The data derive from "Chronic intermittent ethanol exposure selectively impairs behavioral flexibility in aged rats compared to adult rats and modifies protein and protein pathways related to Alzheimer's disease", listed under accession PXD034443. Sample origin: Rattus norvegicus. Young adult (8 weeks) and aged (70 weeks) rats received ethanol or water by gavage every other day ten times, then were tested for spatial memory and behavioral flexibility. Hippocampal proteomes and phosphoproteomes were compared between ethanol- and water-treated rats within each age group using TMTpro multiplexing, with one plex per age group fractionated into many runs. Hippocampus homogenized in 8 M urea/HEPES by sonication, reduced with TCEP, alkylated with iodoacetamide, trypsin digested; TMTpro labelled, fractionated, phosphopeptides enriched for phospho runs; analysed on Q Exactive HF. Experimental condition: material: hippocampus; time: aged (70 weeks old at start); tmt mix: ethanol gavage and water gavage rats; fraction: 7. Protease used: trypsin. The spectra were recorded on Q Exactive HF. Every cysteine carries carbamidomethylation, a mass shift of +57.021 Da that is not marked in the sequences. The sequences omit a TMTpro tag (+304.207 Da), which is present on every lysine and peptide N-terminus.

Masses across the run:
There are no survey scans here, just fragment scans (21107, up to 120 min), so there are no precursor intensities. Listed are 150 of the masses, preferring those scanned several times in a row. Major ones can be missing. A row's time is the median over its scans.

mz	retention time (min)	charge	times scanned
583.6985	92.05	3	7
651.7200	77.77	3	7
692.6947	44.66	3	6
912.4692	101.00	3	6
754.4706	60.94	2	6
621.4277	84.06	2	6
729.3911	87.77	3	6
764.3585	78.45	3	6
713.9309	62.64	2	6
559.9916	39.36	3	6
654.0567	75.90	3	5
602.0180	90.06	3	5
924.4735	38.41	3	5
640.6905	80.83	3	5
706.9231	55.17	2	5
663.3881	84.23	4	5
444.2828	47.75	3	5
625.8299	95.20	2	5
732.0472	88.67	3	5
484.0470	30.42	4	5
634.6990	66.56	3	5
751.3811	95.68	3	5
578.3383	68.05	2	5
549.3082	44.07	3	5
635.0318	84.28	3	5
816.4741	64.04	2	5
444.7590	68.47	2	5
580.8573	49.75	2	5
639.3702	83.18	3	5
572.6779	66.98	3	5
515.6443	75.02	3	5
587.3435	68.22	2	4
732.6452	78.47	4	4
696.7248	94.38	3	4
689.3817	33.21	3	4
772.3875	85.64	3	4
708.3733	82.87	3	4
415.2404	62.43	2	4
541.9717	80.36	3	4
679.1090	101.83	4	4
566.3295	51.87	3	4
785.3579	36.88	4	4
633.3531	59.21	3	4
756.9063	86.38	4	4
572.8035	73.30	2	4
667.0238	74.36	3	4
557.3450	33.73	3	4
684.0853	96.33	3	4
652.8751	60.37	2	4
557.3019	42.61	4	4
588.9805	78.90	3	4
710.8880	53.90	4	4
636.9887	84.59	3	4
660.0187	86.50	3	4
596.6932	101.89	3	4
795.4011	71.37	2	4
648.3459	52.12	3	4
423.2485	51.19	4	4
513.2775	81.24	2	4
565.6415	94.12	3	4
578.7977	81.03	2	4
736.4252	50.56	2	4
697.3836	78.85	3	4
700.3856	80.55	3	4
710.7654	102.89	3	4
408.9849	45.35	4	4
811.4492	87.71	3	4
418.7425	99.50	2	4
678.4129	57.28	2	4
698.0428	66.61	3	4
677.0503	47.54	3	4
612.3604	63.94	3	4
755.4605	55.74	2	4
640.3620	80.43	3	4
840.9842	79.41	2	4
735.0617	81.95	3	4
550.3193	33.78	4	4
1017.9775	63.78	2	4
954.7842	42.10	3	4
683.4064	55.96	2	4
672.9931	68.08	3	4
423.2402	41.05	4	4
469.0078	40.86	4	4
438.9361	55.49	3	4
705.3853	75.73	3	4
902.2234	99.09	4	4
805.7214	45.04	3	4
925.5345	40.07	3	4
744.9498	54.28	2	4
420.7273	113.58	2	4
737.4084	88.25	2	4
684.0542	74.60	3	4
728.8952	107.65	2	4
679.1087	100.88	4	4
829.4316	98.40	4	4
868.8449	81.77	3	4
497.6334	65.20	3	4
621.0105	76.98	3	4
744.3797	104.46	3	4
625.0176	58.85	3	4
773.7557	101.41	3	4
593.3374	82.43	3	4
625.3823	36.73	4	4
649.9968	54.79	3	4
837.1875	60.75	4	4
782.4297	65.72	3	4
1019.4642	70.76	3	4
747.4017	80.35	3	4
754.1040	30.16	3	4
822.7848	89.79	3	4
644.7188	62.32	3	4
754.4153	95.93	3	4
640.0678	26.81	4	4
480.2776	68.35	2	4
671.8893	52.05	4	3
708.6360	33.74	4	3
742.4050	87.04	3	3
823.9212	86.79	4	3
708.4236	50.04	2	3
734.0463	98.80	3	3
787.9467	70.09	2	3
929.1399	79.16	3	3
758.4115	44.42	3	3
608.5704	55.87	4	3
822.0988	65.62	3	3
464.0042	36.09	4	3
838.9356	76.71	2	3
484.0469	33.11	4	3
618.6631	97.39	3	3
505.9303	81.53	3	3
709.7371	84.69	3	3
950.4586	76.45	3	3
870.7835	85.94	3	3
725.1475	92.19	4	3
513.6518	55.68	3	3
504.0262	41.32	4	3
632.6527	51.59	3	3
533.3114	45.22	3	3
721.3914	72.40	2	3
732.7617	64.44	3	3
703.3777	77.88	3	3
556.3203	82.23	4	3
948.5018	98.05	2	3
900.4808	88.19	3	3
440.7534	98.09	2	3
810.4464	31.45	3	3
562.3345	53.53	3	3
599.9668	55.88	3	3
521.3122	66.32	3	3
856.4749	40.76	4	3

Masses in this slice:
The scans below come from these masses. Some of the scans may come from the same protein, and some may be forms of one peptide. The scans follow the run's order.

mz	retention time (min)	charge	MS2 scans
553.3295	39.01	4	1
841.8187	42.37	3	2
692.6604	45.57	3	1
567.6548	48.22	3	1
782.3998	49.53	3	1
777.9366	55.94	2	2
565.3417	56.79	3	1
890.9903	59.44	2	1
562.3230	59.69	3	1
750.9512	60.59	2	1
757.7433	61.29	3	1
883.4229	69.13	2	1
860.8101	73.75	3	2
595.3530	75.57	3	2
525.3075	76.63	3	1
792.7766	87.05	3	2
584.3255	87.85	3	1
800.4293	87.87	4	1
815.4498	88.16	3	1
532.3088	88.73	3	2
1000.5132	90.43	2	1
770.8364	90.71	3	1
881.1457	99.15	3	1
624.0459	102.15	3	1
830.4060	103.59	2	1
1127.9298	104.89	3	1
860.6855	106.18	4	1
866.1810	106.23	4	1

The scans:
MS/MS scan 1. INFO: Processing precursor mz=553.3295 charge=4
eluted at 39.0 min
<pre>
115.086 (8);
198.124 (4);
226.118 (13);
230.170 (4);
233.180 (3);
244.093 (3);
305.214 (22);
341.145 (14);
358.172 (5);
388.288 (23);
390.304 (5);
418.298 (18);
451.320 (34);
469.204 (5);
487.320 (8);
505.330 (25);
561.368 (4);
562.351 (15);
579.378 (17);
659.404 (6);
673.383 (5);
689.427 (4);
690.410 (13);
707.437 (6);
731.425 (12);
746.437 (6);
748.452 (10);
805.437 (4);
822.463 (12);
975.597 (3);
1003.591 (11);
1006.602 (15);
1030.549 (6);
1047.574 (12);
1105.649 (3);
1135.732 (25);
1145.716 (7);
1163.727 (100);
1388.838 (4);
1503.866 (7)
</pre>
What each peak is: 451.320 is y1 +K, 579.378 is y2 +Q, 707.437 is y3 +Q, 822.463 is y4 +D, 1047.574 is y6 +PQ, 418.298 is b1 +I, 505.330 is b2 +S, 731.425 is b4 +PE, 1163.727 is b5 +K, 1388.838 is b7 +PQ, 1503.866 is b8 +D, 561.368 is y2-H2O, 562.351 is y2-NH3, 689.427 is y3-H2O, 690.410 is y3-NH3, 805.437 is y4-NH3, 1030.549 is y6-NH3, 487.320 is b2-H2O, 1145.716 is b5-H2O, 390.304 is a1, 1135.732 is a5, 1105.649 is p++, 198.124 is internal PQ-CO, 226.118 is internal PQ, 244.093 is internal QD, 341.145 is internal PQD, 469.204 is internal PQDQ, 659.404 is internal PEK, 746.437 is internal SPEK, 305.214 is whole tag
Match: ISPEKPQDQQK
Chance of being right: 0.99
From: Protein piccolo (Pclo, Q9JKS6)

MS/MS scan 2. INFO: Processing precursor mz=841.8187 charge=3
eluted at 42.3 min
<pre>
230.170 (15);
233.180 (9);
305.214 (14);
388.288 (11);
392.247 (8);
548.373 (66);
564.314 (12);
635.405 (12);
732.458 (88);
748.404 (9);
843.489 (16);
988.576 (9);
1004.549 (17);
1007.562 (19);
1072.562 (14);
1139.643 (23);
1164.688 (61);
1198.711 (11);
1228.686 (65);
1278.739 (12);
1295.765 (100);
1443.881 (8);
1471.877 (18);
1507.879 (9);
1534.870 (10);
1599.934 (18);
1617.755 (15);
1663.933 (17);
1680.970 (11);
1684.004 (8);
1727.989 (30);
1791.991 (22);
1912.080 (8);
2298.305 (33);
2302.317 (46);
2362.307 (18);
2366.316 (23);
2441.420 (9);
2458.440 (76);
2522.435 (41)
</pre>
What each peak is: 548.373 is y2 +PK, 635.405 is y3 +S, 732.458 is y4 +P, 988.576 is y6 +QQ, 1198.711 is y8 +PL, 1295.765 is y9 +P, 392.247 is b1 +S, 1228.686 is b6, 1663.933 is b10, 1791.991 is b11 +Q, 843.489 is y5-NH3, 1278.739 is y9-NH3, 1164.688 is b6-CH4SO, 1471.877 is b9-CH4SO, 1599.934 is b10-CH4SO, 1727.989 is b11-CH4SO, 1912.080 is b13-CH4SO, 564.314 is internal PPLQQ, 305.214 is whole tag
Match: SEGM(ox)AKPPLQQPSPK
Chance of being right: 0.99
From: Protein piccolo (Pclo, Q9JKS6)

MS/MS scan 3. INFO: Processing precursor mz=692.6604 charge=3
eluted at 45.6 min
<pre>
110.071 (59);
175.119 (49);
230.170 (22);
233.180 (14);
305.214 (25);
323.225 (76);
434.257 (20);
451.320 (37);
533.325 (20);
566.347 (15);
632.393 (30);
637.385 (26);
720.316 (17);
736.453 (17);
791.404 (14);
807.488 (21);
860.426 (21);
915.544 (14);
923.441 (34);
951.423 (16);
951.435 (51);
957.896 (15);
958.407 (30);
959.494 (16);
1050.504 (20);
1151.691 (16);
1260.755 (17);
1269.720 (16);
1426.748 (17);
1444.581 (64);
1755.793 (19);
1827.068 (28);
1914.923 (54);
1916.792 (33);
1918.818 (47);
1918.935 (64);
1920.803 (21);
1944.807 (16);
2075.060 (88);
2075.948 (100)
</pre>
What each peak is: 175.119 is y1 +R, 720.316 is y6, 1444.581 is y13, 632.393 is b3 +IVD, 305.214 is whole tag
Match: IVDSGVQTDDEETADR with a sodium ion in place of a proton (+21.982 Da); the site is not settled
Chance of being right: 0.25
From: Protein piccolo (Pclo, Q9JKS6), if the peptide is right

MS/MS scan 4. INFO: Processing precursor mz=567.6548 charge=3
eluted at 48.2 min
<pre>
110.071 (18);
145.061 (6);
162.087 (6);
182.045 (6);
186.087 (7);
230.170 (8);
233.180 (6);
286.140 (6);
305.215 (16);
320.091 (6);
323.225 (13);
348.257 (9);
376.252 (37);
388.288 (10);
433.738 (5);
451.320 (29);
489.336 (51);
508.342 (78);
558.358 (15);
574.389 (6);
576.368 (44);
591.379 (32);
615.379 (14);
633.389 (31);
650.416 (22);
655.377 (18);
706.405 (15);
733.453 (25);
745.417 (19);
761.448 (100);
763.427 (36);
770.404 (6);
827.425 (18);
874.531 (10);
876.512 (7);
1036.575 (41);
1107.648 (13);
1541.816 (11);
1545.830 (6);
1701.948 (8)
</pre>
What each peak is: 451.320 is y1 +K, 508.342 is y2 +G, 655.377 is y3 +M(ox), 770.404 is y4 +D, 827.425 is y5 +G, 376.252 is b1 +A, 489.336 is b2 +I, 576.368 is b3 +S, 633.389 is b4 +G, 761.448 is b5 +Q, 874.531 is b6 +L, 591.379 is y3-CH4SO, 706.405 is y4-CH4SO, 763.427 is y5-CH4SO, 876.512 is y6-CH4SO, 558.358 is b3-H2O, 615.379 is b4-H2O, 348.257 is a1, 733.453 is a5, 145.061 is internal SG, 186.087 is internal GQ, 286.140 is internal LGD, 320.091 is internal GDM(ox), 305.215 is whole tag
Match: AISGQLGDM(ox)GK
Chance of being right: 0.99
From: Protein piccolo (Pclo, Q9JKS6)

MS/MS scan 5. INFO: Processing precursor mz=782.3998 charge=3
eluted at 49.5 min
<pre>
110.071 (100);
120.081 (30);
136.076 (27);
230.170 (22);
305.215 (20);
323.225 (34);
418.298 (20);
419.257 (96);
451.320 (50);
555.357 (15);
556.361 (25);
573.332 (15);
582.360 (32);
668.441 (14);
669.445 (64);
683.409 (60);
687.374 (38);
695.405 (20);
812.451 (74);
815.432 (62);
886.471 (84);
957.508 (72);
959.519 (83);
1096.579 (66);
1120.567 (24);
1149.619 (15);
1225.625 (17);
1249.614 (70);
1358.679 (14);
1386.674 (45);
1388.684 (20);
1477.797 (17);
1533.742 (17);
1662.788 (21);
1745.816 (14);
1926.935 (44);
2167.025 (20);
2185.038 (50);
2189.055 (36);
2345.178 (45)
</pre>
What each peak is: 451.320 is y1 +K, 582.360 is y2 +M, 683.409 is y3 +T, 812.451 is y4 +E, 959.519 is y5 +F, 1096.579 is y6 +H, 1225.625 is y7 +E, 1388.684 is y8 +Y, 1926.935 is y14, 419.257 is b1 +N, 573.332 is b3 +PG, 687.374 is b4 +N, 815.432 is b5 +Q, 886.471 is b6 +A, 957.508 is b7 +A, 1120.567 is b8 +Y, 1249.614 is b9 +E, 1386.674 is b10 +H, 1533.742 is b11 +F, 1662.788 is b12 +E, 1745.816 is b13-H2O, 1358.679 is a10, 2345.178 is p, 110.071 is Imm-H, 120.081 is Imm-F, 136.076 is Imm-Y, 305.215 is whole tag
Match: NPGNQAAYEHFETMK
Chance of being right: 0.99
From: Vinculin (Vcl, P85972)

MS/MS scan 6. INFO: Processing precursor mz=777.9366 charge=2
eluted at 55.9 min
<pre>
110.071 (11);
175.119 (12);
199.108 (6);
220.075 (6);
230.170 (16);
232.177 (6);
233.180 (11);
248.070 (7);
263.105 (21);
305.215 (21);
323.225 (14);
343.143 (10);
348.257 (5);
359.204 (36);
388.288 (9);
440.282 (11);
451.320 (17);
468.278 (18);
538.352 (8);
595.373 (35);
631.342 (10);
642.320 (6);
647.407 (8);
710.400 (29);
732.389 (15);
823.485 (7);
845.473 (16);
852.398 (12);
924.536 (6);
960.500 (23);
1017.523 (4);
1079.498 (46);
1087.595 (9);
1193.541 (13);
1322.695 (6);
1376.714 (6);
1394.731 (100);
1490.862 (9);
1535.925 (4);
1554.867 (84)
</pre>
What each peak is: 451.320 is y1 +K, 538.352 is y2 +S, 1017.523 is b6, 1554.867 is p, 305.215 is whole tag
Match: SVTDYFSK
Chance of being right: 0.35
Lower-ranked matches: YLYADSSK (prob. 0.05)
From: FERM and PDZ domain-containing protein 4 (Frmpd4, A0A8I6ALA6), if the peptide is right

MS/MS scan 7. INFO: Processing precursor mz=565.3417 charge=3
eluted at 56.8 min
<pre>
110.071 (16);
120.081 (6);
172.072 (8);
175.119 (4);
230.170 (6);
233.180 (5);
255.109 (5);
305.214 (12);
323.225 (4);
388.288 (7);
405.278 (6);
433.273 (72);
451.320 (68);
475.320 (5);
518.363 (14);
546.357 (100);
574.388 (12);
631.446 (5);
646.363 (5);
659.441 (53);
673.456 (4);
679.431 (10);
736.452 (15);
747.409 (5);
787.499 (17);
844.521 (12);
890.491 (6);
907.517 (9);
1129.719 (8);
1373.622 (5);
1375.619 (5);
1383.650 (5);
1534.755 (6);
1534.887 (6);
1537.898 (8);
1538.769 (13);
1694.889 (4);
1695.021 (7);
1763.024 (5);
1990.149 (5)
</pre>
What each peak is: 451.320 is y1 +K, 679.431 is y3 +DL, 736.452 is y4 +G, 907.517 is y6 +GN, 433.273 is b1 +Q, 546.357 is b2 +I, 659.441 is b3 +L, 787.499 is b4 +Q, 844.521 is b5 +G, 890.491 is y6-NH3, 405.278 is a1, 518.363 is a2, 631.446 is a3, 172.072 is internal GN, 305.214 is whole tag
Match: QILQGNGDLK
Chance of being right: 0.99
From: ubiquitinyl hydrolase 1 (Usp9x, A0A0G2K2C7)

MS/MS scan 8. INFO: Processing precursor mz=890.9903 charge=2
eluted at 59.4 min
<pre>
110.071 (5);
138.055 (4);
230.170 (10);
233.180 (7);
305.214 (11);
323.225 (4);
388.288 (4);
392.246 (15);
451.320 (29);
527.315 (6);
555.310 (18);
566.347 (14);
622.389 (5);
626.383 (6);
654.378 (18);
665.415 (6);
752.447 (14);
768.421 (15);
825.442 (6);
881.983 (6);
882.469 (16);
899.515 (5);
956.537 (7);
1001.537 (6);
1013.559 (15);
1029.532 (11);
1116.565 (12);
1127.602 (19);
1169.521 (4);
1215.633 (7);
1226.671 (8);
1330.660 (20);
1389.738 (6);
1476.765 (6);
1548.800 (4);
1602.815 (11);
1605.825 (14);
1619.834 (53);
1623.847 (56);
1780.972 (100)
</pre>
What each peak is: 451.320 is y1 +K, 566.347 is y2 +D, 665.415 is y3 +V, 752.447 is y4 +S, 899.515 is y5 +F, 956.537 is y6 +G, 1013.559 is y7 +G, 1127.602 is y8 +N, 1226.671 is y9 +V, 1389.738 is y10 +Y, 392.246 is b1 +S, 555.310 is b2 +Y, 654.378 is b3 +V, 768.421 is b4 +N, 825.442 is b5 +G, 882.469 is b6 +G, 1029.532 is b7 +F, 1116.565 is b8 +S, 1215.633 is b9 +V, 1330.660 is b10 +D, 527.315 is a2, 626.383 is a3, 1001.537 is a7, 881.983 is p-H2O++, 1780.972 is p, 305.214 is whole tag
Match: SYVNGGFSVDK
Chance of being right: 0.99
From: Excitatory amino acid transporter 3 (Slc1a1, P51907)

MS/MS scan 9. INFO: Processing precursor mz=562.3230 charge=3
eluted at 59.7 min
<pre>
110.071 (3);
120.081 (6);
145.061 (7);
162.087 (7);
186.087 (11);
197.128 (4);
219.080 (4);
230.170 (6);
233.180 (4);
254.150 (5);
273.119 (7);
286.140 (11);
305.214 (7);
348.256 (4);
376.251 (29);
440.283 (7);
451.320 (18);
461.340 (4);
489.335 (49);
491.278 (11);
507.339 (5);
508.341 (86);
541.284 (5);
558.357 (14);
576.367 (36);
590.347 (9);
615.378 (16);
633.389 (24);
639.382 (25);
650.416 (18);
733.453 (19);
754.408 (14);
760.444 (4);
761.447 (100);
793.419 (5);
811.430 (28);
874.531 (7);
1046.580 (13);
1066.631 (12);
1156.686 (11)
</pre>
Relative to scan 4, the neutral mass is about 16.00 Da lighter. Shared peaks include that scan's b1, b2, b3, b4, b5, b6, y1 and y2. Moved by the same mass: scan 4's y3 to 639.382, y4 to 754.408, y5 to 811.430.
What each peak is: 451.320 is y1 +K, 508.341 is y2 +G, 639.382 is y3 +M, 754.408 is y4 +D, 811.430 is y5 +G, 376.251 is b1 +A, 489.335 is b2 +I, 576.367 is b3 +S, 633.389 is b4 +G, 761.447 is b5 +Q, 874.531 is b6 +L, 1046.580 is b8 +GD, 793.419 is y5-H2O, 558.357 is b3-H2O, 615.378 is b4-H2O, 348.256 is a1, 461.340 is a2, 733.453 is a5, 145.061 is internal SG, 186.087 is internal GQ, 273.119 is internal SGQ, 286.140 is internal LGD, 305.214 is whole tag
Match: AISGQLGDMGK
Chance of being right: 0.99
From: Protein piccolo (Pclo, Q9JKS6)

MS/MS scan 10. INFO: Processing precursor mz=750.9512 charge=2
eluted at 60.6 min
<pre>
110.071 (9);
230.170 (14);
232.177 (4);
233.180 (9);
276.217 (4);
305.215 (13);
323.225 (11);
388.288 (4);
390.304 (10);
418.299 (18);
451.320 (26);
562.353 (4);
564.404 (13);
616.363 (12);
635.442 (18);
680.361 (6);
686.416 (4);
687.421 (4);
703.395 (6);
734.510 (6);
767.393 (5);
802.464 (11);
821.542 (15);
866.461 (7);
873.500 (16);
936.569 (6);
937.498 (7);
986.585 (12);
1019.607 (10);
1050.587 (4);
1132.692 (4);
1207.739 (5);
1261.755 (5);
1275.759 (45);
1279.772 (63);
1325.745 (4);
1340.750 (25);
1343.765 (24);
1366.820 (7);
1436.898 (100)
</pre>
What each peak is: 451.320 is y1 +K, 564.404 is y2 +L, 635.442 is y3 +A, 734.510 is y4 +V, 821.542 is y5 +S, 936.569 is y6 +D, 418.299 is b1 +L, 680.361 is b3 +M(ox)D, 767.393 is b4 +S, 866.461 is b5 +V, 937.498 is b6 +A, 1050.587 is b7 +L, 1019.607 is y7-CH4SO, 616.363 is b3-CH4SO, 703.395 is b4-CH4SO, 802.464 is b5-CH4SO, 873.500 is b6-CH4SO, 986.585 is b7-CH4SO, 390.304 is a1, 305.215 is whole tag
Match: LM(ox)DSVALK
Chance of being right: 0.99
From: CXXC motif containing zinc binding protein (Czib, Q498R7)

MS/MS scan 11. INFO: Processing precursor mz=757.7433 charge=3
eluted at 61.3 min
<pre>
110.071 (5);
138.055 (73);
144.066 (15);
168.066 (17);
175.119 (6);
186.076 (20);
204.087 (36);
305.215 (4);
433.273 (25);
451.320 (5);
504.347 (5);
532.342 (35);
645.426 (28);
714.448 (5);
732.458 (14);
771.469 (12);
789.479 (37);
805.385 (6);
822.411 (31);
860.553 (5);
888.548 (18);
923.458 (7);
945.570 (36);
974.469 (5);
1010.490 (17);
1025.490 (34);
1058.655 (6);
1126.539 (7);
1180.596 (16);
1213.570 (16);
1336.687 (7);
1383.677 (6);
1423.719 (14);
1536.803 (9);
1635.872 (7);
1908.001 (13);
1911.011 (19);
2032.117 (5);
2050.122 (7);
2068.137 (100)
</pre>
What each peak is: 175.119 is y1 +R, 822.411 is y7, 923.458 is y8 +T, 1010.490 is y9 +S, 1180.596 is y11 +GI, 1336.687 is y13 +GV, 1423.719 is y14 +S, 1536.803 is y15 +I, 1635.872 is y16 +V, 433.273 is b1 +Q, 532.342 is b2 +V, 645.426 is b3 +I, 732.458 is b4 +S, 789.479 is b5 +G, 888.548 is b6 +V, 945.570 is b7 +G, 1058.655 is b8 +I, 805.385 is y7-NH3, 714.448 is b4-H2O, 771.469 is b5-H2O, 504.347 is a2, 860.553 is a6, 138.055 is HexNAc fragment oxonium, 144.066 is HexNAc fragment oxonium, 168.066 is HexNAc-2H2O oxonium, 186.076 is HexNAc-H2O oxonium, 204.087 is HexNAc oxonium, 2068.137 is Y0, 305.215 is whole tag
Match: QVISGVGISTPQYSTAR, carrying O-linked sugar of composition HexNAc1 (+203.079 Da) at an undetermined site
Chance of being right: 0.90
From: Protein piccolo (Pclo, Q9JKS6)

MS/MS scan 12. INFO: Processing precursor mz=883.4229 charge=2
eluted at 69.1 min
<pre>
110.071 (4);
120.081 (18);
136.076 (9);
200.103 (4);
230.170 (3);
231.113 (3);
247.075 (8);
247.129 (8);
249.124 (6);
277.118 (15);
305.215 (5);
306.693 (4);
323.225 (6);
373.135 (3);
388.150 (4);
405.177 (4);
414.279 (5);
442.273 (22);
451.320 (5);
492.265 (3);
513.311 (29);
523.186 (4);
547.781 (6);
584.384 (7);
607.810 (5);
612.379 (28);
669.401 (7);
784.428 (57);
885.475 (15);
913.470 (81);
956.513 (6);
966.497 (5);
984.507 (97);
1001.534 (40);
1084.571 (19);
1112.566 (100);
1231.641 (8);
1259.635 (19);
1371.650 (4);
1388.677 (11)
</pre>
What each peak is: 247.129 is y2 +DI, 442.273 is b1 +H, 513.311 is b2 +A, 612.379 is b3 +V, 669.401 is b4 +G, 784.428 is b5 +D, 913.470 is b6 +E, 984.507 is b7 +A, 1112.566 is b8 +Q, 1259.635 is b9 +F, 1388.677 is b10 +E, 966.497 is b7-H2O, 547.781 is b8-H2O++, 1371.650 is b10-NH3, 414.279 is a1, 584.384 is a3, 885.475 is a6, 956.513 is a7, 1084.571 is a8, 1231.641 is a9, 200.103 is internal AQ, 247.075 is internal MD, 249.124 is internal FE-CO, 277.118 is internal FE, 373.135 is internal GDEA, 405.177 is internal QFE, 523.186 is internal FEMD, 110.071 is Imm-H, 120.081 is Imm-F, 305.215 is whole tag
Match: HAVGDEAQFEMDI
Chance of being right: 0.99
From: Eukaryotic translation initiation factor 4E binding protein 2 (Eif4ebp2, A0A0G2K113)

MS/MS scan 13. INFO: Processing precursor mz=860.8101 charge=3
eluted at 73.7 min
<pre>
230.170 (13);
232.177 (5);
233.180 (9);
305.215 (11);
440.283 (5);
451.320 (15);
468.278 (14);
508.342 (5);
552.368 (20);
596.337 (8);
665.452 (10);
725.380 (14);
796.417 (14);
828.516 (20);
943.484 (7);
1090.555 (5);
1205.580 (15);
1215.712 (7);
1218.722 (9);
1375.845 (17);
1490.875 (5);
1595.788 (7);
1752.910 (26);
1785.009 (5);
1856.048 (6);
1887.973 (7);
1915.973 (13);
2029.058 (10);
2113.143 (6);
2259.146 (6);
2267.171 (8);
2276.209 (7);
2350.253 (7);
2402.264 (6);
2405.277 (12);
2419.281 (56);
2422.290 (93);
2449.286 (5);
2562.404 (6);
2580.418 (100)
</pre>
What each peak is: 451.320 is y1 +K, 552.368 is y2 +T, 665.452 is y3 +I, 828.516 is y4 +Y, 1375.845 is y6 +KD, 1490.875 is y7 +D, 1785.009 is y9 +FF, 1856.048 is y10 +A, 2113.143 is y12 +QE, 468.278 is b1 +Y, 596.337 is b2 +Q, 725.380 is b3 +E, 796.417 is b4 +A, 943.484 is b5 +F, 1090.555 is b6 +F, 1205.580 is b7 +D, 1752.910 is b9 +KD, 1915.973 is b10 +Y, 2029.058 is b11 +I, 440.283 is a1, 1887.973 is a10, 2580.418 is p, 305.215 is whole tag
Match: YQEAFFDKDYITK
Chance of being right: 0.99
From: Dedicator of cyto-kinesis 3 (Dock3, F1M4N6)

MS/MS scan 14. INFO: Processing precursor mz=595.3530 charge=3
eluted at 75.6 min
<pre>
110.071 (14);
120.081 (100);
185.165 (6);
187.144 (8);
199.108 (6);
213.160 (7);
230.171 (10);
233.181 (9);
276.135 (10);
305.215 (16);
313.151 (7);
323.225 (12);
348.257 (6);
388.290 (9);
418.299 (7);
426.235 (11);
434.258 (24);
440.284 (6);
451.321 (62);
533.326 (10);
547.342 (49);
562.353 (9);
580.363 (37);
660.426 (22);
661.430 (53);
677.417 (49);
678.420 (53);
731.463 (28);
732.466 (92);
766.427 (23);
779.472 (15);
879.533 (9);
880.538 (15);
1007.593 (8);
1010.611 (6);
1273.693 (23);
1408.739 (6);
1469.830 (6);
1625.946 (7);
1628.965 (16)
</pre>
What each peak is: 451.321 is y1 +K, 580.363 is y2 +E, 677.417 is y3 +P, 434.258 is b1 +E, 547.342 is b2 +L, 660.426 is b3 +L, 731.463 is b4 +A, 562.353 is y2-H2O, 199.108 is internal TP, 276.135 is internal FQ, 120.081 is Imm-F, 305.215 is whole tag
Match: ELLAFQTPEK
Chance of being right: 0.99
From: ubiquitinyl hydrolase 1 (Usp9x, A0A0G2K2C7)

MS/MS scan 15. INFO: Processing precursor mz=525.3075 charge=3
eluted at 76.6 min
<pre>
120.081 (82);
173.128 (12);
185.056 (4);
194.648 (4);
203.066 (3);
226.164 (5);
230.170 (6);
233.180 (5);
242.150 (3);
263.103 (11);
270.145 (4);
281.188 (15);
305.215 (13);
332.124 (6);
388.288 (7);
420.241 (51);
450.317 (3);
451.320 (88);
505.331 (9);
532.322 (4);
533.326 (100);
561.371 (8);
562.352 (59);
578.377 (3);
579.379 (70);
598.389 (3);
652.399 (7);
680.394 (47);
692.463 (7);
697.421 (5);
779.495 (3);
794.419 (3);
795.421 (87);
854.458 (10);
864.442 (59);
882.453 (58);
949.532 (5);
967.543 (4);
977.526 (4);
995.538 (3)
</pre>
What each peak is: 451.320 is y1 +K, 226.164 is y1++, 579.379 is y2 +Q, 692.463 is y3 +L, 779.495 is y4 +S, 420.241 is b1 +D, 533.326 is b2 +I, 680.394 is b3 +F, 795.421 is b4 +D, 882.453 is b5 +S, 995.538 is b6 +L, 561.371 is y2-H2O, 562.352 is y2-NH3, 864.442 is b5-H2O, 977.526 is b6-H2O, 505.331 is a2, 652.399 is a3, 854.458 is a5, 967.543 is a6, 185.056 is internal DS-H2O, 203.066 is internal DS, 242.150 is internal LQ, 263.103 is internal FD, 120.081 is Imm-F, 305.215 is whole tag
Match: DIFDSLQK
Chance of being right: 0.99
From: Exopolyphosphatase PRUNE1 (Prune1, Q6AYG3)

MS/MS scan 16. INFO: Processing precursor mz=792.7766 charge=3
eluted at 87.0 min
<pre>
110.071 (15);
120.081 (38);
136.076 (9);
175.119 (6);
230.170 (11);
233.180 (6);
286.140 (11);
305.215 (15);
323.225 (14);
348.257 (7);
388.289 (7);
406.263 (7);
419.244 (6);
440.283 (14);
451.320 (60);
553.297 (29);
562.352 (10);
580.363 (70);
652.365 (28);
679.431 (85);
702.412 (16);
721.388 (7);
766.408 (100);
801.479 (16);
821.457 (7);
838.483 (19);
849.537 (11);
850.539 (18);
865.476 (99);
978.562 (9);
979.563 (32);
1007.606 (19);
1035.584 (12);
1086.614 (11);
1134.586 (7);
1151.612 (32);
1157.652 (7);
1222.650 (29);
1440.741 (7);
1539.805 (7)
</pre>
What each peak is: 451.320 is y1 +K, 580.363 is y2 +E, 679.431 is y3 +V, 849.537 is y5 +GI, 1007.606 is y7 +GT, 406.263 is b1 +T, 553.297 is b2 +M(ox), 652.365 is b3 +V, 766.408 is b4 +N, 865.476 is b5 +V, 978.562 is b6 +L, 1035.584 is b7 +G, 562.352 is y2-H2O, 702.412 is b4-CH4SO, 801.479 is b5-CH4SO, 1086.614 is b8-CH4SO, 1157.652 is b9-CH4SO, 286.140 is internal LGD, 120.081 is Imm-F, 305.215 is whole tag, 850.539 is y5 M+1, 979.563 is b6 M+1
Match: TM(ox)VNVLGDAFGTGIVEK via the M+1 peak
Chance of being right: 0.99
From: Excitatory amino acid transporter 3 (Slc1a1, P51907)

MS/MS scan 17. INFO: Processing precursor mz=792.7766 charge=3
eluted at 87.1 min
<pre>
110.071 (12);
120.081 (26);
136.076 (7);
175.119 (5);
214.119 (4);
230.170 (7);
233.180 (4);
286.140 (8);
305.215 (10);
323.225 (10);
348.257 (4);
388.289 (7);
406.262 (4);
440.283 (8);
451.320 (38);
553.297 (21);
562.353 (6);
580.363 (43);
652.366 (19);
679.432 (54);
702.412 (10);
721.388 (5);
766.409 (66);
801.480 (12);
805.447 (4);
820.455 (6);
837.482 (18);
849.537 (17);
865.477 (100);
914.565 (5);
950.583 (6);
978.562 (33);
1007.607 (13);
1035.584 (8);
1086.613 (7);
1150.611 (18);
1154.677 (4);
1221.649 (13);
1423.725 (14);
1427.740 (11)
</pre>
What each peak is: 451.320 is y1 +K, 580.363 is y2 +E, 679.432 is y3 +V, 849.537 is y5 +GI, 950.583 is y6 +T, 1007.607 is y7 +G, 1154.677 is y8 +F, 406.262 is b1 +T, 553.297 is b2 +M(ox), 652.366 is b3 +V, 766.409 is b4 +N, 865.477 is b5 +V, 978.562 is b6 +L, 1035.584 is b7 +G, 1150.611 is b8 +D, 1221.649 is b9 +A, 562.353 is y2-H2O, 702.412 is b4-CH4SO, 801.480 is b5-CH4SO, 914.565 is b6-CH4SO, 1086.613 is b8-CH4SO, 837.482 is a5, 214.119 is internal VN, 286.140 is internal LGD, 120.081 is Imm-F, 305.215 is whole tag
Match: TM(ox)VNVLGDAFGTGIVEK via the M+1 peak
Chance of being right: 0.99
From: Excitatory amino acid transporter 3 (Slc1a1, P51907)

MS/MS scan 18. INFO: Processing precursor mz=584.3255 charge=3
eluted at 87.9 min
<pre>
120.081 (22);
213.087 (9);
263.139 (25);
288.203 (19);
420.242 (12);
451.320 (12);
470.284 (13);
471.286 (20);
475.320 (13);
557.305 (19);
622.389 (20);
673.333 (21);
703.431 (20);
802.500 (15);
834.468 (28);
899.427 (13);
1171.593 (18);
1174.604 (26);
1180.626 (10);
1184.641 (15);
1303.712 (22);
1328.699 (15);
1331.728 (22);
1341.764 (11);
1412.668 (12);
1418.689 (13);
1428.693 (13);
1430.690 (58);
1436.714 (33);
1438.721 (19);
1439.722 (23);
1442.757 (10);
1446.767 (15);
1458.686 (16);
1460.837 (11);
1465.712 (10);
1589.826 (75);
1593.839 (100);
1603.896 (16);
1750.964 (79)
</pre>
What each peak is: 288.203 is y2 +IR, 557.305 is y5 +PGD, 475.320 is b2 +LG, 622.389 is b3 +F, 834.468 is b5 +PD, 120.081 is Imm-F
Match: LGFPDVIM(ox)PGDIR via the M+1 peak
Chance of being right: 0.50
From: Dedicator of cyto-kinesis 3 (Dock3, F1M4N6), if the peptide is right

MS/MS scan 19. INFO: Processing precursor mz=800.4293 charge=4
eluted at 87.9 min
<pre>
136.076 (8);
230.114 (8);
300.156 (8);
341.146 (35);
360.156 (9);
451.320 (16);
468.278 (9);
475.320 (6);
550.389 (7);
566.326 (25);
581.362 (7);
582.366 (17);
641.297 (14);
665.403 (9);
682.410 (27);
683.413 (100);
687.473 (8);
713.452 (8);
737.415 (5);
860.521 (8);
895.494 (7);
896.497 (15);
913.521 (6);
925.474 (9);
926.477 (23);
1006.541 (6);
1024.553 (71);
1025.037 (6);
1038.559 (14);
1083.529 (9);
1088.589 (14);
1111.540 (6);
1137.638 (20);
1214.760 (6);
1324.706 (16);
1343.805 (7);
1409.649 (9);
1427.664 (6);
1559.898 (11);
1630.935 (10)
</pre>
What each peak is: 451.320 is y1 +K, 1214.760 is y5, 1343.805 is y6 +E, 566.326 is b2 +FN, 925.474 is b5 +PFD, 1038.559 is b6 +L, 360.156 is internal PFD
Match: FNPFDLISDSEASQEETTKK
Chance of being right: 0.90
From: Protein piccolo (Pclo, Q9JKS6)

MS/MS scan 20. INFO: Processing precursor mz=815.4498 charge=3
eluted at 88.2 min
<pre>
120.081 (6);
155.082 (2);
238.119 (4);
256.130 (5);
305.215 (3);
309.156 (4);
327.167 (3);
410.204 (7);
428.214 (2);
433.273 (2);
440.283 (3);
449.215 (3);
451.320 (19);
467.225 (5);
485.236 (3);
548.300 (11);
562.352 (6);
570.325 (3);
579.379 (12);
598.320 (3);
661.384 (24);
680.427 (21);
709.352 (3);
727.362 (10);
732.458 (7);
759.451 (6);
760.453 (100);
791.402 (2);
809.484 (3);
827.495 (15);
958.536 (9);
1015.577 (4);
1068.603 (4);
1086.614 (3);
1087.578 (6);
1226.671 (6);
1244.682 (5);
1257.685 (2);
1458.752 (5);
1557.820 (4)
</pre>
What each peak is: 451.320 is y1 +K, 579.379 is y2 +Q, 680.427 is y3 +T, 827.495 is y4 +F, 958.536 is y5 +M, 1087.578 is y6 +E, 1257.685 is y8 +GL, 433.273 is b1 +Q, 548.300 is b2 +D, 661.384 is b3 +L, 760.453 is b4 +V, 1015.577 is b7 +PGT, 1086.614 is b8 +A, 1244.682 is b10 +TG, 562.352 is y2-NH3, 809.484 is y4-H2O, 1068.603 is b8-H2O, 1226.671 is b10-H2O, 732.458 is a4, 155.082 is internal PG, 238.119 is internal PGT-H2O, 256.130 is internal PGT, 327.167 is internal PGTA, 428.214 is internal PGTAT, 485.236 is internal PGTATG, 120.081 is Imm-F, 305.215 is whole tag
Match: QDLVPGTATGLEMFTQK
Chance of being right: 0.99
From: Isoform L of Band 4.1-like protein 1 (Epb41l1, Q9WTP0-2) (or a close relative)

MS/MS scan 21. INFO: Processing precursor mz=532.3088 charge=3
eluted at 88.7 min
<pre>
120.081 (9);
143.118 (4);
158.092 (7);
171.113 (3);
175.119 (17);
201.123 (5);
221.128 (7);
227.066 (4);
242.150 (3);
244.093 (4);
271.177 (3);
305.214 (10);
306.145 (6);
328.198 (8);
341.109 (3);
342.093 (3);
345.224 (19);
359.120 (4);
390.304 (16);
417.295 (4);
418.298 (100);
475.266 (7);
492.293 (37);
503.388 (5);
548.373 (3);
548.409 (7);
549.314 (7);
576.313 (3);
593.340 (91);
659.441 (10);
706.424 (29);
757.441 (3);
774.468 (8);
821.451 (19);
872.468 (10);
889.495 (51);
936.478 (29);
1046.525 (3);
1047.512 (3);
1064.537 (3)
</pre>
What each peak is: 175.119 is y1 +R, 345.224 is y3 +GL, 492.293 is y4 +F, 593.340 is y5 +T, 706.424 is y6 +I, 821.451 is y7 +D, 936.478 is y8 +D, 1064.537 is y9 +Q, 418.298 is b1 +L, 659.441 is b3 +LQ, 774.468 is b4 +D, 889.495 is b5 +D, 158.092 is y1-NH3, 271.177 is y2-NH3, 328.198 is y3-NH3, 475.266 is y4-NH3, 576.313 is y5-NH3, 1046.525 is y9-H2O, 1047.512 is y9-NH3, 757.441 is b4-NH3, 872.468 is b5-NH3, 390.304 is a1, 503.388 is a2, 143.118 is internal GL-CO, 171.113 is internal GL, 242.150 is internal LQ, 244.093 is internal QD, 306.145 is internal TFG, 359.120 is internal QDD, 120.081 is Imm-F, 305.214 is whole tag
Match: LLQDDITFGLR
Chance of being right: 0.99
From: Protein piccolo (Pclo, Q9JKS6)

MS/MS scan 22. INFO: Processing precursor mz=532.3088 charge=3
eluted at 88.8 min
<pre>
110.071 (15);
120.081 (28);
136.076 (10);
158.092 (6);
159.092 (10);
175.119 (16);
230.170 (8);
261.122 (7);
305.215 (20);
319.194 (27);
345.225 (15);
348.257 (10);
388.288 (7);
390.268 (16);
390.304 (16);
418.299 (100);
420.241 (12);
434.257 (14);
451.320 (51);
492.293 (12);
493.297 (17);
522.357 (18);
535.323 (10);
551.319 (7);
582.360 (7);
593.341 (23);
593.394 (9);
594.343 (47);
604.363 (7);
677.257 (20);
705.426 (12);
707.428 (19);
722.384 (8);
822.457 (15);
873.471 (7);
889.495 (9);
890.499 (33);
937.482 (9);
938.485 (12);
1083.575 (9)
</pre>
Same precursor as scan 21 and at about the same time. Shared peaks include that scan's b1, b5, y1, y3, y4 and y5.
What each peak is: 175.119 is y1 +R, 345.225 is y3 +GL, 492.293 is y4 +F, 593.341 is y5 +T, 418.299 is b1 +L, 889.495 is b5, 158.092 is y1-NH3, 390.304 is a1, 120.081 is Imm-F, 305.215 is whole tag
Match: LLQDDITFGLR
Chance of being right: 0.99
From: Protein piccolo (Pclo, Q9JKS6)

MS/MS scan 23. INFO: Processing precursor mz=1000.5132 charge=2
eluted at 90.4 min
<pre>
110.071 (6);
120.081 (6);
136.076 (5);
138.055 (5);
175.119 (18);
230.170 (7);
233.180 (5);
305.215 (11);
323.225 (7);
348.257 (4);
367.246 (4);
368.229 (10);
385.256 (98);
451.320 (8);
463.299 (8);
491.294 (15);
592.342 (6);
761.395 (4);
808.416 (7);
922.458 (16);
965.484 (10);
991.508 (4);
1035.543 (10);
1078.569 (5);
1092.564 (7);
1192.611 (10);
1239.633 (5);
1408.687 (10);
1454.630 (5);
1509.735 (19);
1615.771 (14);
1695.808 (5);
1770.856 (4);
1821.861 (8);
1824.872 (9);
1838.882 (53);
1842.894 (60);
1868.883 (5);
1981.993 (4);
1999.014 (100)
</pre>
What each peak is: 175.119 is y1 +R, 385.256 is y3 +PL, 761.395 is y7, 965.484 is y9 +GF, 1078.569 is y10 +I, 1192.611 is y11 +N, 1408.687 is y13 +SE, 1509.735 is y14 +T, 491.294 is b1 +W, 592.342 is b2 +T, 808.416 is b4 +SE, 922.458 is b5 +N, 1035.543 is b6 +I, 1092.564 is b7 +G, 1239.633 is b8 +F, 1615.771 is b12, 367.246 is y3-H2O, 368.229 is y3-NH3, 1695.808 is b13-NH3, 463.299 is a1, 991.508 is p-H2O++, 120.081 is Imm-F, 305.215 is whole tag
Match: WTSENIGFFGGDPLR
Chance of being right: 0.99
From: Neuroligin-1 (Nlgn1, Q62765)

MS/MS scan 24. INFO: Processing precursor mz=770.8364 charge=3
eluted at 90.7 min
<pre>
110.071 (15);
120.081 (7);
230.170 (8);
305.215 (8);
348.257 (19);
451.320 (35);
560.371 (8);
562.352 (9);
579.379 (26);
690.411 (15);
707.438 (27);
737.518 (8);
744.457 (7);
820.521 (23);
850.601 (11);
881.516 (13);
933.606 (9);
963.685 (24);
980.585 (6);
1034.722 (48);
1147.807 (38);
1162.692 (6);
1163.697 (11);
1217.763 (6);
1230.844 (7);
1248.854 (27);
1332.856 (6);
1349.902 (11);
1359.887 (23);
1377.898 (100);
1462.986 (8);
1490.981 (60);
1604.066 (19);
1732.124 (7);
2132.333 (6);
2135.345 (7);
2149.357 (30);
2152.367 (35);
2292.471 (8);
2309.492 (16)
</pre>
What each peak is: 451.320 is y1 +K, 579.379 is y2 +Q, 707.438 is y3 +Q, 820.521 is y4 +L, 933.606 is y5 +L, 1163.697 is y7 +TE, 737.518 is b1 +K, 850.601 is b2 +L, 963.685 is b3 +L, 1034.722 is b4 +A, 1147.807 is b5 +I, 1248.854 is b6 +T, 1377.898 is b7 +E, 1490.981 is b8 +L, 1604.066 is b9 +L, 1732.124 is b10 +Q, 562.352 is y2-NH3, 690.411 is y3-NH3, 1230.844 is b6-H2O, 1359.887 is b7-H2O, 1349.902 is a7, 1462.986 is a8, 305.215 is whole tag
Match: KLLAITELLQQK
Chance of being right: 0.99
From: Ras GTPase-activating protein 1 (Rasa1, P50904)

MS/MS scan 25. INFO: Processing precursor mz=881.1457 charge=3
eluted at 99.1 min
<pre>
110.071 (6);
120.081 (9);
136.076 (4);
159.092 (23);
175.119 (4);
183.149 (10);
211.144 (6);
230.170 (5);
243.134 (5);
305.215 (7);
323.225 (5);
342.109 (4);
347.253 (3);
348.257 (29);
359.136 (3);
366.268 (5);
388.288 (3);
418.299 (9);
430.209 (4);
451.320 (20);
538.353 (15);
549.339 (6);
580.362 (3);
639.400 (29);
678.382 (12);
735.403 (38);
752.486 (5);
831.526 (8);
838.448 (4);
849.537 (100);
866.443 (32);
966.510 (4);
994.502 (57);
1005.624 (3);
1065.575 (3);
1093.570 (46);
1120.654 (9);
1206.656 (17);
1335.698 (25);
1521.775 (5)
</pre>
What each peak is: 451.320 is y1 +K, 538.353 is y2 +S, 639.400 is y3 +T, 752.486 is y4 +L, 849.537 is y5 +P, 1005.624 is y7 +GV, 1120.654 is y8 +N(deam), 418.299 is b1 +L, 549.339 is b2 +M, 678.382 is b3 +E, 735.403 is b4 +G, 866.443 is b5 +M, 994.502 is b6 +Q, 1093.570 is b7 +V, 1206.656 is b8 +L, 1335.698 is b9 +E, 1521.775 is b10 +W, 831.526 is y5-H2O, 838.448 is a5, 966.510 is a6, 1065.575 is a7, 183.149 is internal PL-CO, 211.144 is internal PL, 243.134 is internal LE, 359.136 is internal WN(deam)G, 159.092 is Imm-W, 305.215 is whole tag
Match: LMEGMQVLEWN(deam)GVPLTSK
Chance of being right: 0.99
From: Protein piccolo (Pclo, Q9JKS6)

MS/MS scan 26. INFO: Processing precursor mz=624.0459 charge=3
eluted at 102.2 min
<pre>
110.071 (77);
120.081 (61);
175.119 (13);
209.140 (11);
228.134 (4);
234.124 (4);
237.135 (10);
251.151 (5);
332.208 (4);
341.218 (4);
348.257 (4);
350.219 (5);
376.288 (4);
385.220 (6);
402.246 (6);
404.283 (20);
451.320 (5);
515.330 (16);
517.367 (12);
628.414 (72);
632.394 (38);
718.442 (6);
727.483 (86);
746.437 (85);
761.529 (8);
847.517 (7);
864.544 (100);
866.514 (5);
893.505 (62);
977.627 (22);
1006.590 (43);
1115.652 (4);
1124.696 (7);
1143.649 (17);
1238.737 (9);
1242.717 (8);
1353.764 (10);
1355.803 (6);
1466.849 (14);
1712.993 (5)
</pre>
What each peak is: 175.119 is y1 +R, 402.246 is y3 +NI, 515.330 is y4 +I, 628.414 is y5 +L, 727.483 is y6 +V, 864.544 is y7 +H, 977.627 is y8 +L, 1124.696 is y9 +F, 1238.737 is y10 +N, 1353.764 is y11 +D, 1466.849 is y12 +L, 404.283 is b1 +V, 517.367 is b2 +L, 632.394 is b3 +D, 746.437 is b4 +N, 893.505 is b5 +F, 1006.590 is b6 +L, 1143.649 is b7 +H, 1242.717 is b8 +V, 1355.803 is b9 +L, 385.220 is y3-NH3, 847.517 is y7-NH3, 376.288 is a1, 718.442 is a4, 1115.652 is a7, 209.140 is internal HV-CO, 228.134 is internal IN, 237.135 is internal HV, 251.151 is internal LH, 341.218 is internal LIN, 350.219 is internal LHV, 110.071 is Imm-H, 120.081 is Imm-F
Match: VLDNFLHVLINIR
Chance of being right: 0.99
From: Protein-serine/threonine kinase (Pdk3, A6IPZ9)

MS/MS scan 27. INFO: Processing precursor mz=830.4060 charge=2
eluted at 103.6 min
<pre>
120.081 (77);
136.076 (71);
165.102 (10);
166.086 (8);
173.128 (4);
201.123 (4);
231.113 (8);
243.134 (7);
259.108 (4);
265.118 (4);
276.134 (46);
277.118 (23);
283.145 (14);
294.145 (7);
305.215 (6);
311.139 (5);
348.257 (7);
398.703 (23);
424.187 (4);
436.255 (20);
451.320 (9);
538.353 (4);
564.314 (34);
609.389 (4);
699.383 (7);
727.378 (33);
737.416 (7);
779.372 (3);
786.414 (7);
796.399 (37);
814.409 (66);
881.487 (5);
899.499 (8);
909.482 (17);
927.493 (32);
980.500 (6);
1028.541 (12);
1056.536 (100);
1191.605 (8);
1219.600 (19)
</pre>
What each peak is: 166.086 is y1 +F, 294.145 is y2 +Q, 436.255 is b1 +M, 564.314 is b2 +Q, 727.378 is b3 +Y, 814.409 is b4 +S, 927.493 is b5 +L, 1056.536 is b6 +E, 1219.600 is b7 +Y, 276.134 is y2-H2O, 277.118 is y2-NH3, 424.187 is y3-NH3, 796.399 is b4-H2O, 909.482 is b5-H2O, 699.383 is a3, 786.414 is a4, 899.499 is a5, 1028.541 is a6, 1191.605 is a7, 173.128 is internal SL-CO, 201.123 is internal SL, 243.134 is internal LE, 283.145 is internal YF-CO, 311.139 is internal YF, 120.081 is Imm-F, 136.076 is Imm-Y, 305.215 is whole tag
Match: MQYSLEYFQF
Chance of being right: 0.99
From: ubiquitinyl hydrolase 1 (Usp9x, A0A0G2K2C7)

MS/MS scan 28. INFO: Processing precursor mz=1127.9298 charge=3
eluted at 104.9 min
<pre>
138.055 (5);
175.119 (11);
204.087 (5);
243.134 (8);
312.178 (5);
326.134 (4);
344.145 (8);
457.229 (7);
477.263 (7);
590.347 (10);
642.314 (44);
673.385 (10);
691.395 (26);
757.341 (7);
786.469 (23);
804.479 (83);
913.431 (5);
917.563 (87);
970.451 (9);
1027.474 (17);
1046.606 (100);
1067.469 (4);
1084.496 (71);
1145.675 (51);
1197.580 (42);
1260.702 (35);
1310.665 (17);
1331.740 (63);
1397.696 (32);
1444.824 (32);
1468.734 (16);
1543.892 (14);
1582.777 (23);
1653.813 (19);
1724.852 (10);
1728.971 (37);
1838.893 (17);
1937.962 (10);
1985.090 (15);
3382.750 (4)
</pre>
What each peak is: 175.119 is y1 +R, 312.178 is y2 +H, 642.314 is y5 +GCI, 757.341 is y6 +D, 913.431 is y8 +GV, 970.451 is y9 +G, 1027.474 is y10 +G, 1084.496 is y11 +G, 1197.580 is y12 +L, 1310.665 is y13 +L, 1397.696 is y14 +S, 1468.734 is y15 +A, 1582.777 is y16 +N, 1653.813 is y17 +A, 1724.852 is y18 +A, 1838.893 is y19 +N, 1937.962 is y20 +V, 477.263 is b2 +GD, 590.347 is b3 +I, 691.395 is b4 +T, 804.479 is b5 +L, 917.563 is b6 +L, 1046.606 is b7 +E, 1145.675 is b8 +V, 1260.702 is b9 +D, 1331.740 is b10 +A, 1444.824 is b11 +I, 1543.892 is b12 +V, 1728.971 is b14 +NA, 1985.090 is b17 +ANA, 1067.469 is y11-NH3, 673.385 is b4-H2O, 786.469 is b5-H2O, 243.134 is internal LE, 326.134 is internal EVD-H2O, 344.145 is internal EVD, 457.229 is internal LEVD
Match: GDITLLEVDAIVNAANASLLGGGGVDGCIHR
Chance of being right: 0.99
From: Mono-ADP ribosylhydrolase 2 (Macrod2, A0A8I5ZYG2)

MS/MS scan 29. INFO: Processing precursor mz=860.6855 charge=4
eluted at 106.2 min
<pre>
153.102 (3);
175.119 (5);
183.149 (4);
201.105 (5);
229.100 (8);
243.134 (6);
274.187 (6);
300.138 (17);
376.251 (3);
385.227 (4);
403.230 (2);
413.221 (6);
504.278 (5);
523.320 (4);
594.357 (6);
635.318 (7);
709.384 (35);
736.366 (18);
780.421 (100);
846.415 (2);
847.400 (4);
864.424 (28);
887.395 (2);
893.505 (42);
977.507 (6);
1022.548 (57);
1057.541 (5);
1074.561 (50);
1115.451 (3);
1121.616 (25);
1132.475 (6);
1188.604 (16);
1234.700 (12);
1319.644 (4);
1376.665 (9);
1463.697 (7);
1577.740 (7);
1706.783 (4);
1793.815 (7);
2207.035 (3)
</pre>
What each peak is: 175.119 is y1 +R, 274.187 is y2 +V, 403.230 is y3 +E, 504.278 is y4 +T, 635.318 is y5 +M, 736.366 is y6 +T, 864.424 is y7 +Q, 977.507 is y8 +I, 1074.561 is y9 +P, 1188.604 is y10 +N, 1319.644 is y11 +M, 1376.665 is y12 +G, 1463.697 is y13 +S, 1577.740 is y14 +N, 1706.783 is y15 +E, 1793.815 is y16 +S, 376.251 is b1 +A, 523.320 is b2 +F, 594.357 is b3 +A, 709.384 is b4 +D, 780.421 is b5 +A, 893.505 is b6 +L, 1022.548 is b7 +E, 1121.616 is b8 +V, 1234.700 is b9 +I, 846.415 is y7-H2O, 847.400 is y7-NH3, 1057.541 is y9-NH3, 201.105 is internal PM-CO, 229.100 is internal PM, 243.134 is internal LE, 300.138 is internal PMA, 413.221 is internal IPMA
Match: AFADALEVIPMALSENSGMNPIQTMTEVR
Chance of being right: 0.99
From: T-complex protein 1 subunit epsilon (Cct5, Q68FQ0)

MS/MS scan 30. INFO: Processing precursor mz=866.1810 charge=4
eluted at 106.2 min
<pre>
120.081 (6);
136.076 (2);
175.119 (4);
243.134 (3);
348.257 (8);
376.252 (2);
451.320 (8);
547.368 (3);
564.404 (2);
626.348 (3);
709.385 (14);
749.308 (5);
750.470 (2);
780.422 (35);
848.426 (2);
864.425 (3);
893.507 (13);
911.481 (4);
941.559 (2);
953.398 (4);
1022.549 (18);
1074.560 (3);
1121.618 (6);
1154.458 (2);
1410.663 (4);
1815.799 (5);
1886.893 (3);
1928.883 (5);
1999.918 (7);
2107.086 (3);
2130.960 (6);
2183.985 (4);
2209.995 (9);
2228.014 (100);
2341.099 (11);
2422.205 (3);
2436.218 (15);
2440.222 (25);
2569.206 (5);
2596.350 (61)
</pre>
Relative to scan 29, this peptide measures about 21.98 Da heavier. The peaks in common include scan 29's b4, b5, b6, b7, b8, y1, y7 and y9. Shifted by that mass: that scan's y16 to 1815.799.
What each peak is: 175.119 is y1 +R, 864.425 is y7, 1074.560 is y9 +PI, 1815.799 is y16, 1928.883 is y17 +L, 1999.918 is y18 +A, 2130.960 is y19 +M, 2228.014 is y20 +P, 2341.099 is y21 +I, 2569.206 is y23 +EV, 376.252 is b1 +A, 709.385 is b4 +FAD, 780.422 is b5 +A, 893.507 is b6 +L, 1022.549 is b7 +E, 1121.618 is b8 +V, 2209.995 is y20-H2O, 348.257 is a1, 243.134 is internal LE, 120.081 is Imm-F
Match: AFADALEVIPMALSENSGMNPIQTMTEVR and a sodium ion in place of a proton (+21.982 Da), position not fixed by the fragments
Chance of being right: 0.90
From: T-complex protein 1 subunit epsilon (Cct5, Q68FQ0)

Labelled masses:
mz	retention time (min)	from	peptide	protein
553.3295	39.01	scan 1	ISPEKPQDQQK	Pclo
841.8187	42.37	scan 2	SEGM(ox)AKPPLQQPSPK	Pclo
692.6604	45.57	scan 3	IVDSGVQTDDEETADR plus a sodium ion in place of a proton (+21.982 Da), site not determined (only a guess)	Pclo, if the peptide is right
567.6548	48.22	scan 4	AISGQLGDM(ox)GK	Pclo
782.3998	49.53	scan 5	NPGNQAAYEHFETMK	Vcl
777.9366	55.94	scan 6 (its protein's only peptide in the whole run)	SVTDYFSK (only a guess)	Frmpd4, if the peptide is right (rests on one peptide)
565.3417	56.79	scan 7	QILQGNGDLK	Usp9x
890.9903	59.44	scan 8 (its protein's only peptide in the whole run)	SYVNGGFSVDK	Slc1a1 (rests on one peptide)
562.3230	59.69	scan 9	AISGQLGDMGK	Pclo
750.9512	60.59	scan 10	LM(ox)DSVALK	Czib
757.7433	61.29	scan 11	QVISGVGISTPQYSTAR with O-linked sugar of composition HexNAc1 (+203.079 Da) (unlocalised)	Pclo
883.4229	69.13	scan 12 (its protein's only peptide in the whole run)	HAVGDEAQFEMDI	Eif4ebp2 (rests on one peptide)
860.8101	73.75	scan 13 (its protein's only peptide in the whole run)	YQEAFFDKDYITK	Dock3 (rests on one peptide)
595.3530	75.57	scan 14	ELLAFQTPEK	Usp9x
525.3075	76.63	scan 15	DIFDSLQK	Prune1
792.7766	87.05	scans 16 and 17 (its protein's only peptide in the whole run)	TM(ox)VNVLGDAFGTGIVEK via the M+1 peak	Slc1a1 (rests on one peptide)
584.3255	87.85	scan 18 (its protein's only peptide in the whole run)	LGFPDVIM(ox)PGDIR via the M+1 peak (uncertain)	Dock3, if the peptide is right (rests on one peptide)
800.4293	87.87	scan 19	FNPFDLISDSEASQEETTKK	Pclo
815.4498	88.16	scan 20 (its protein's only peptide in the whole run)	QDLVPGTATGLEMFTQK	Epb41l1 (or a close relative) (rests on one peptide)
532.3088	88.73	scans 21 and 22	LLQDDITFGLR	Pclo
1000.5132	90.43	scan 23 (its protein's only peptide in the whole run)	WTSENIGFFGGDPLR	Nlgn1 (rests on one peptide)
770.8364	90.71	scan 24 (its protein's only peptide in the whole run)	KLLAITELLQQK	Rasa1 (rests on one peptide)
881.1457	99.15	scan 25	LMEGMQVLEWN(deam)GVPLTSK	Pclo
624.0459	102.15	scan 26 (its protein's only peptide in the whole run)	VLDNFLHVLINIR	Pdk3 (rests on one peptide)
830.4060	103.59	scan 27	MQYSLEYFQF	Usp9x
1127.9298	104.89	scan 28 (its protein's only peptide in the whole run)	GDITLLEVDAIVNAANASLLGGGGVDGCIHR	Macrod2 (rests on one peptide)
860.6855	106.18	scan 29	AFADALEVIPMALSENSGMNPIQTMTEVR	Cct5
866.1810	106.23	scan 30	AFADALEVIPMALSENSGMNPIQTMTEVR with a sodium ion in place of a proton (+21.982 Da); the site is not settled	Cct5

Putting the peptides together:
- Scans 1, 2, 4, 9, 11, 19, 21, 22 and 25: 7 peptides of Protein piccolo (Pclo, Q9JKS6). These scans cover residues 169-188, 199-213, 1065-1075, 1389-1399, 2996-3012, 4182-4192 and 4495-4512 of its 5085 residues. Scan 3 may belong here too.
- Scans 7, 14 and 27: 3 peptides of ubiquitinyl hydrolase 1 (Usp9x, A0A0G2K2C7). These scans cover residues 1441-1450, 2008-2017 and 2408-2417 of its 2559 residues.
- Scans 8, 16 and 17: 2 peptides of Excitatory amino acid transporter 3 (Slc1a1, P51907). These scans cover residues 447-463 and 501-511 of its 523 residues.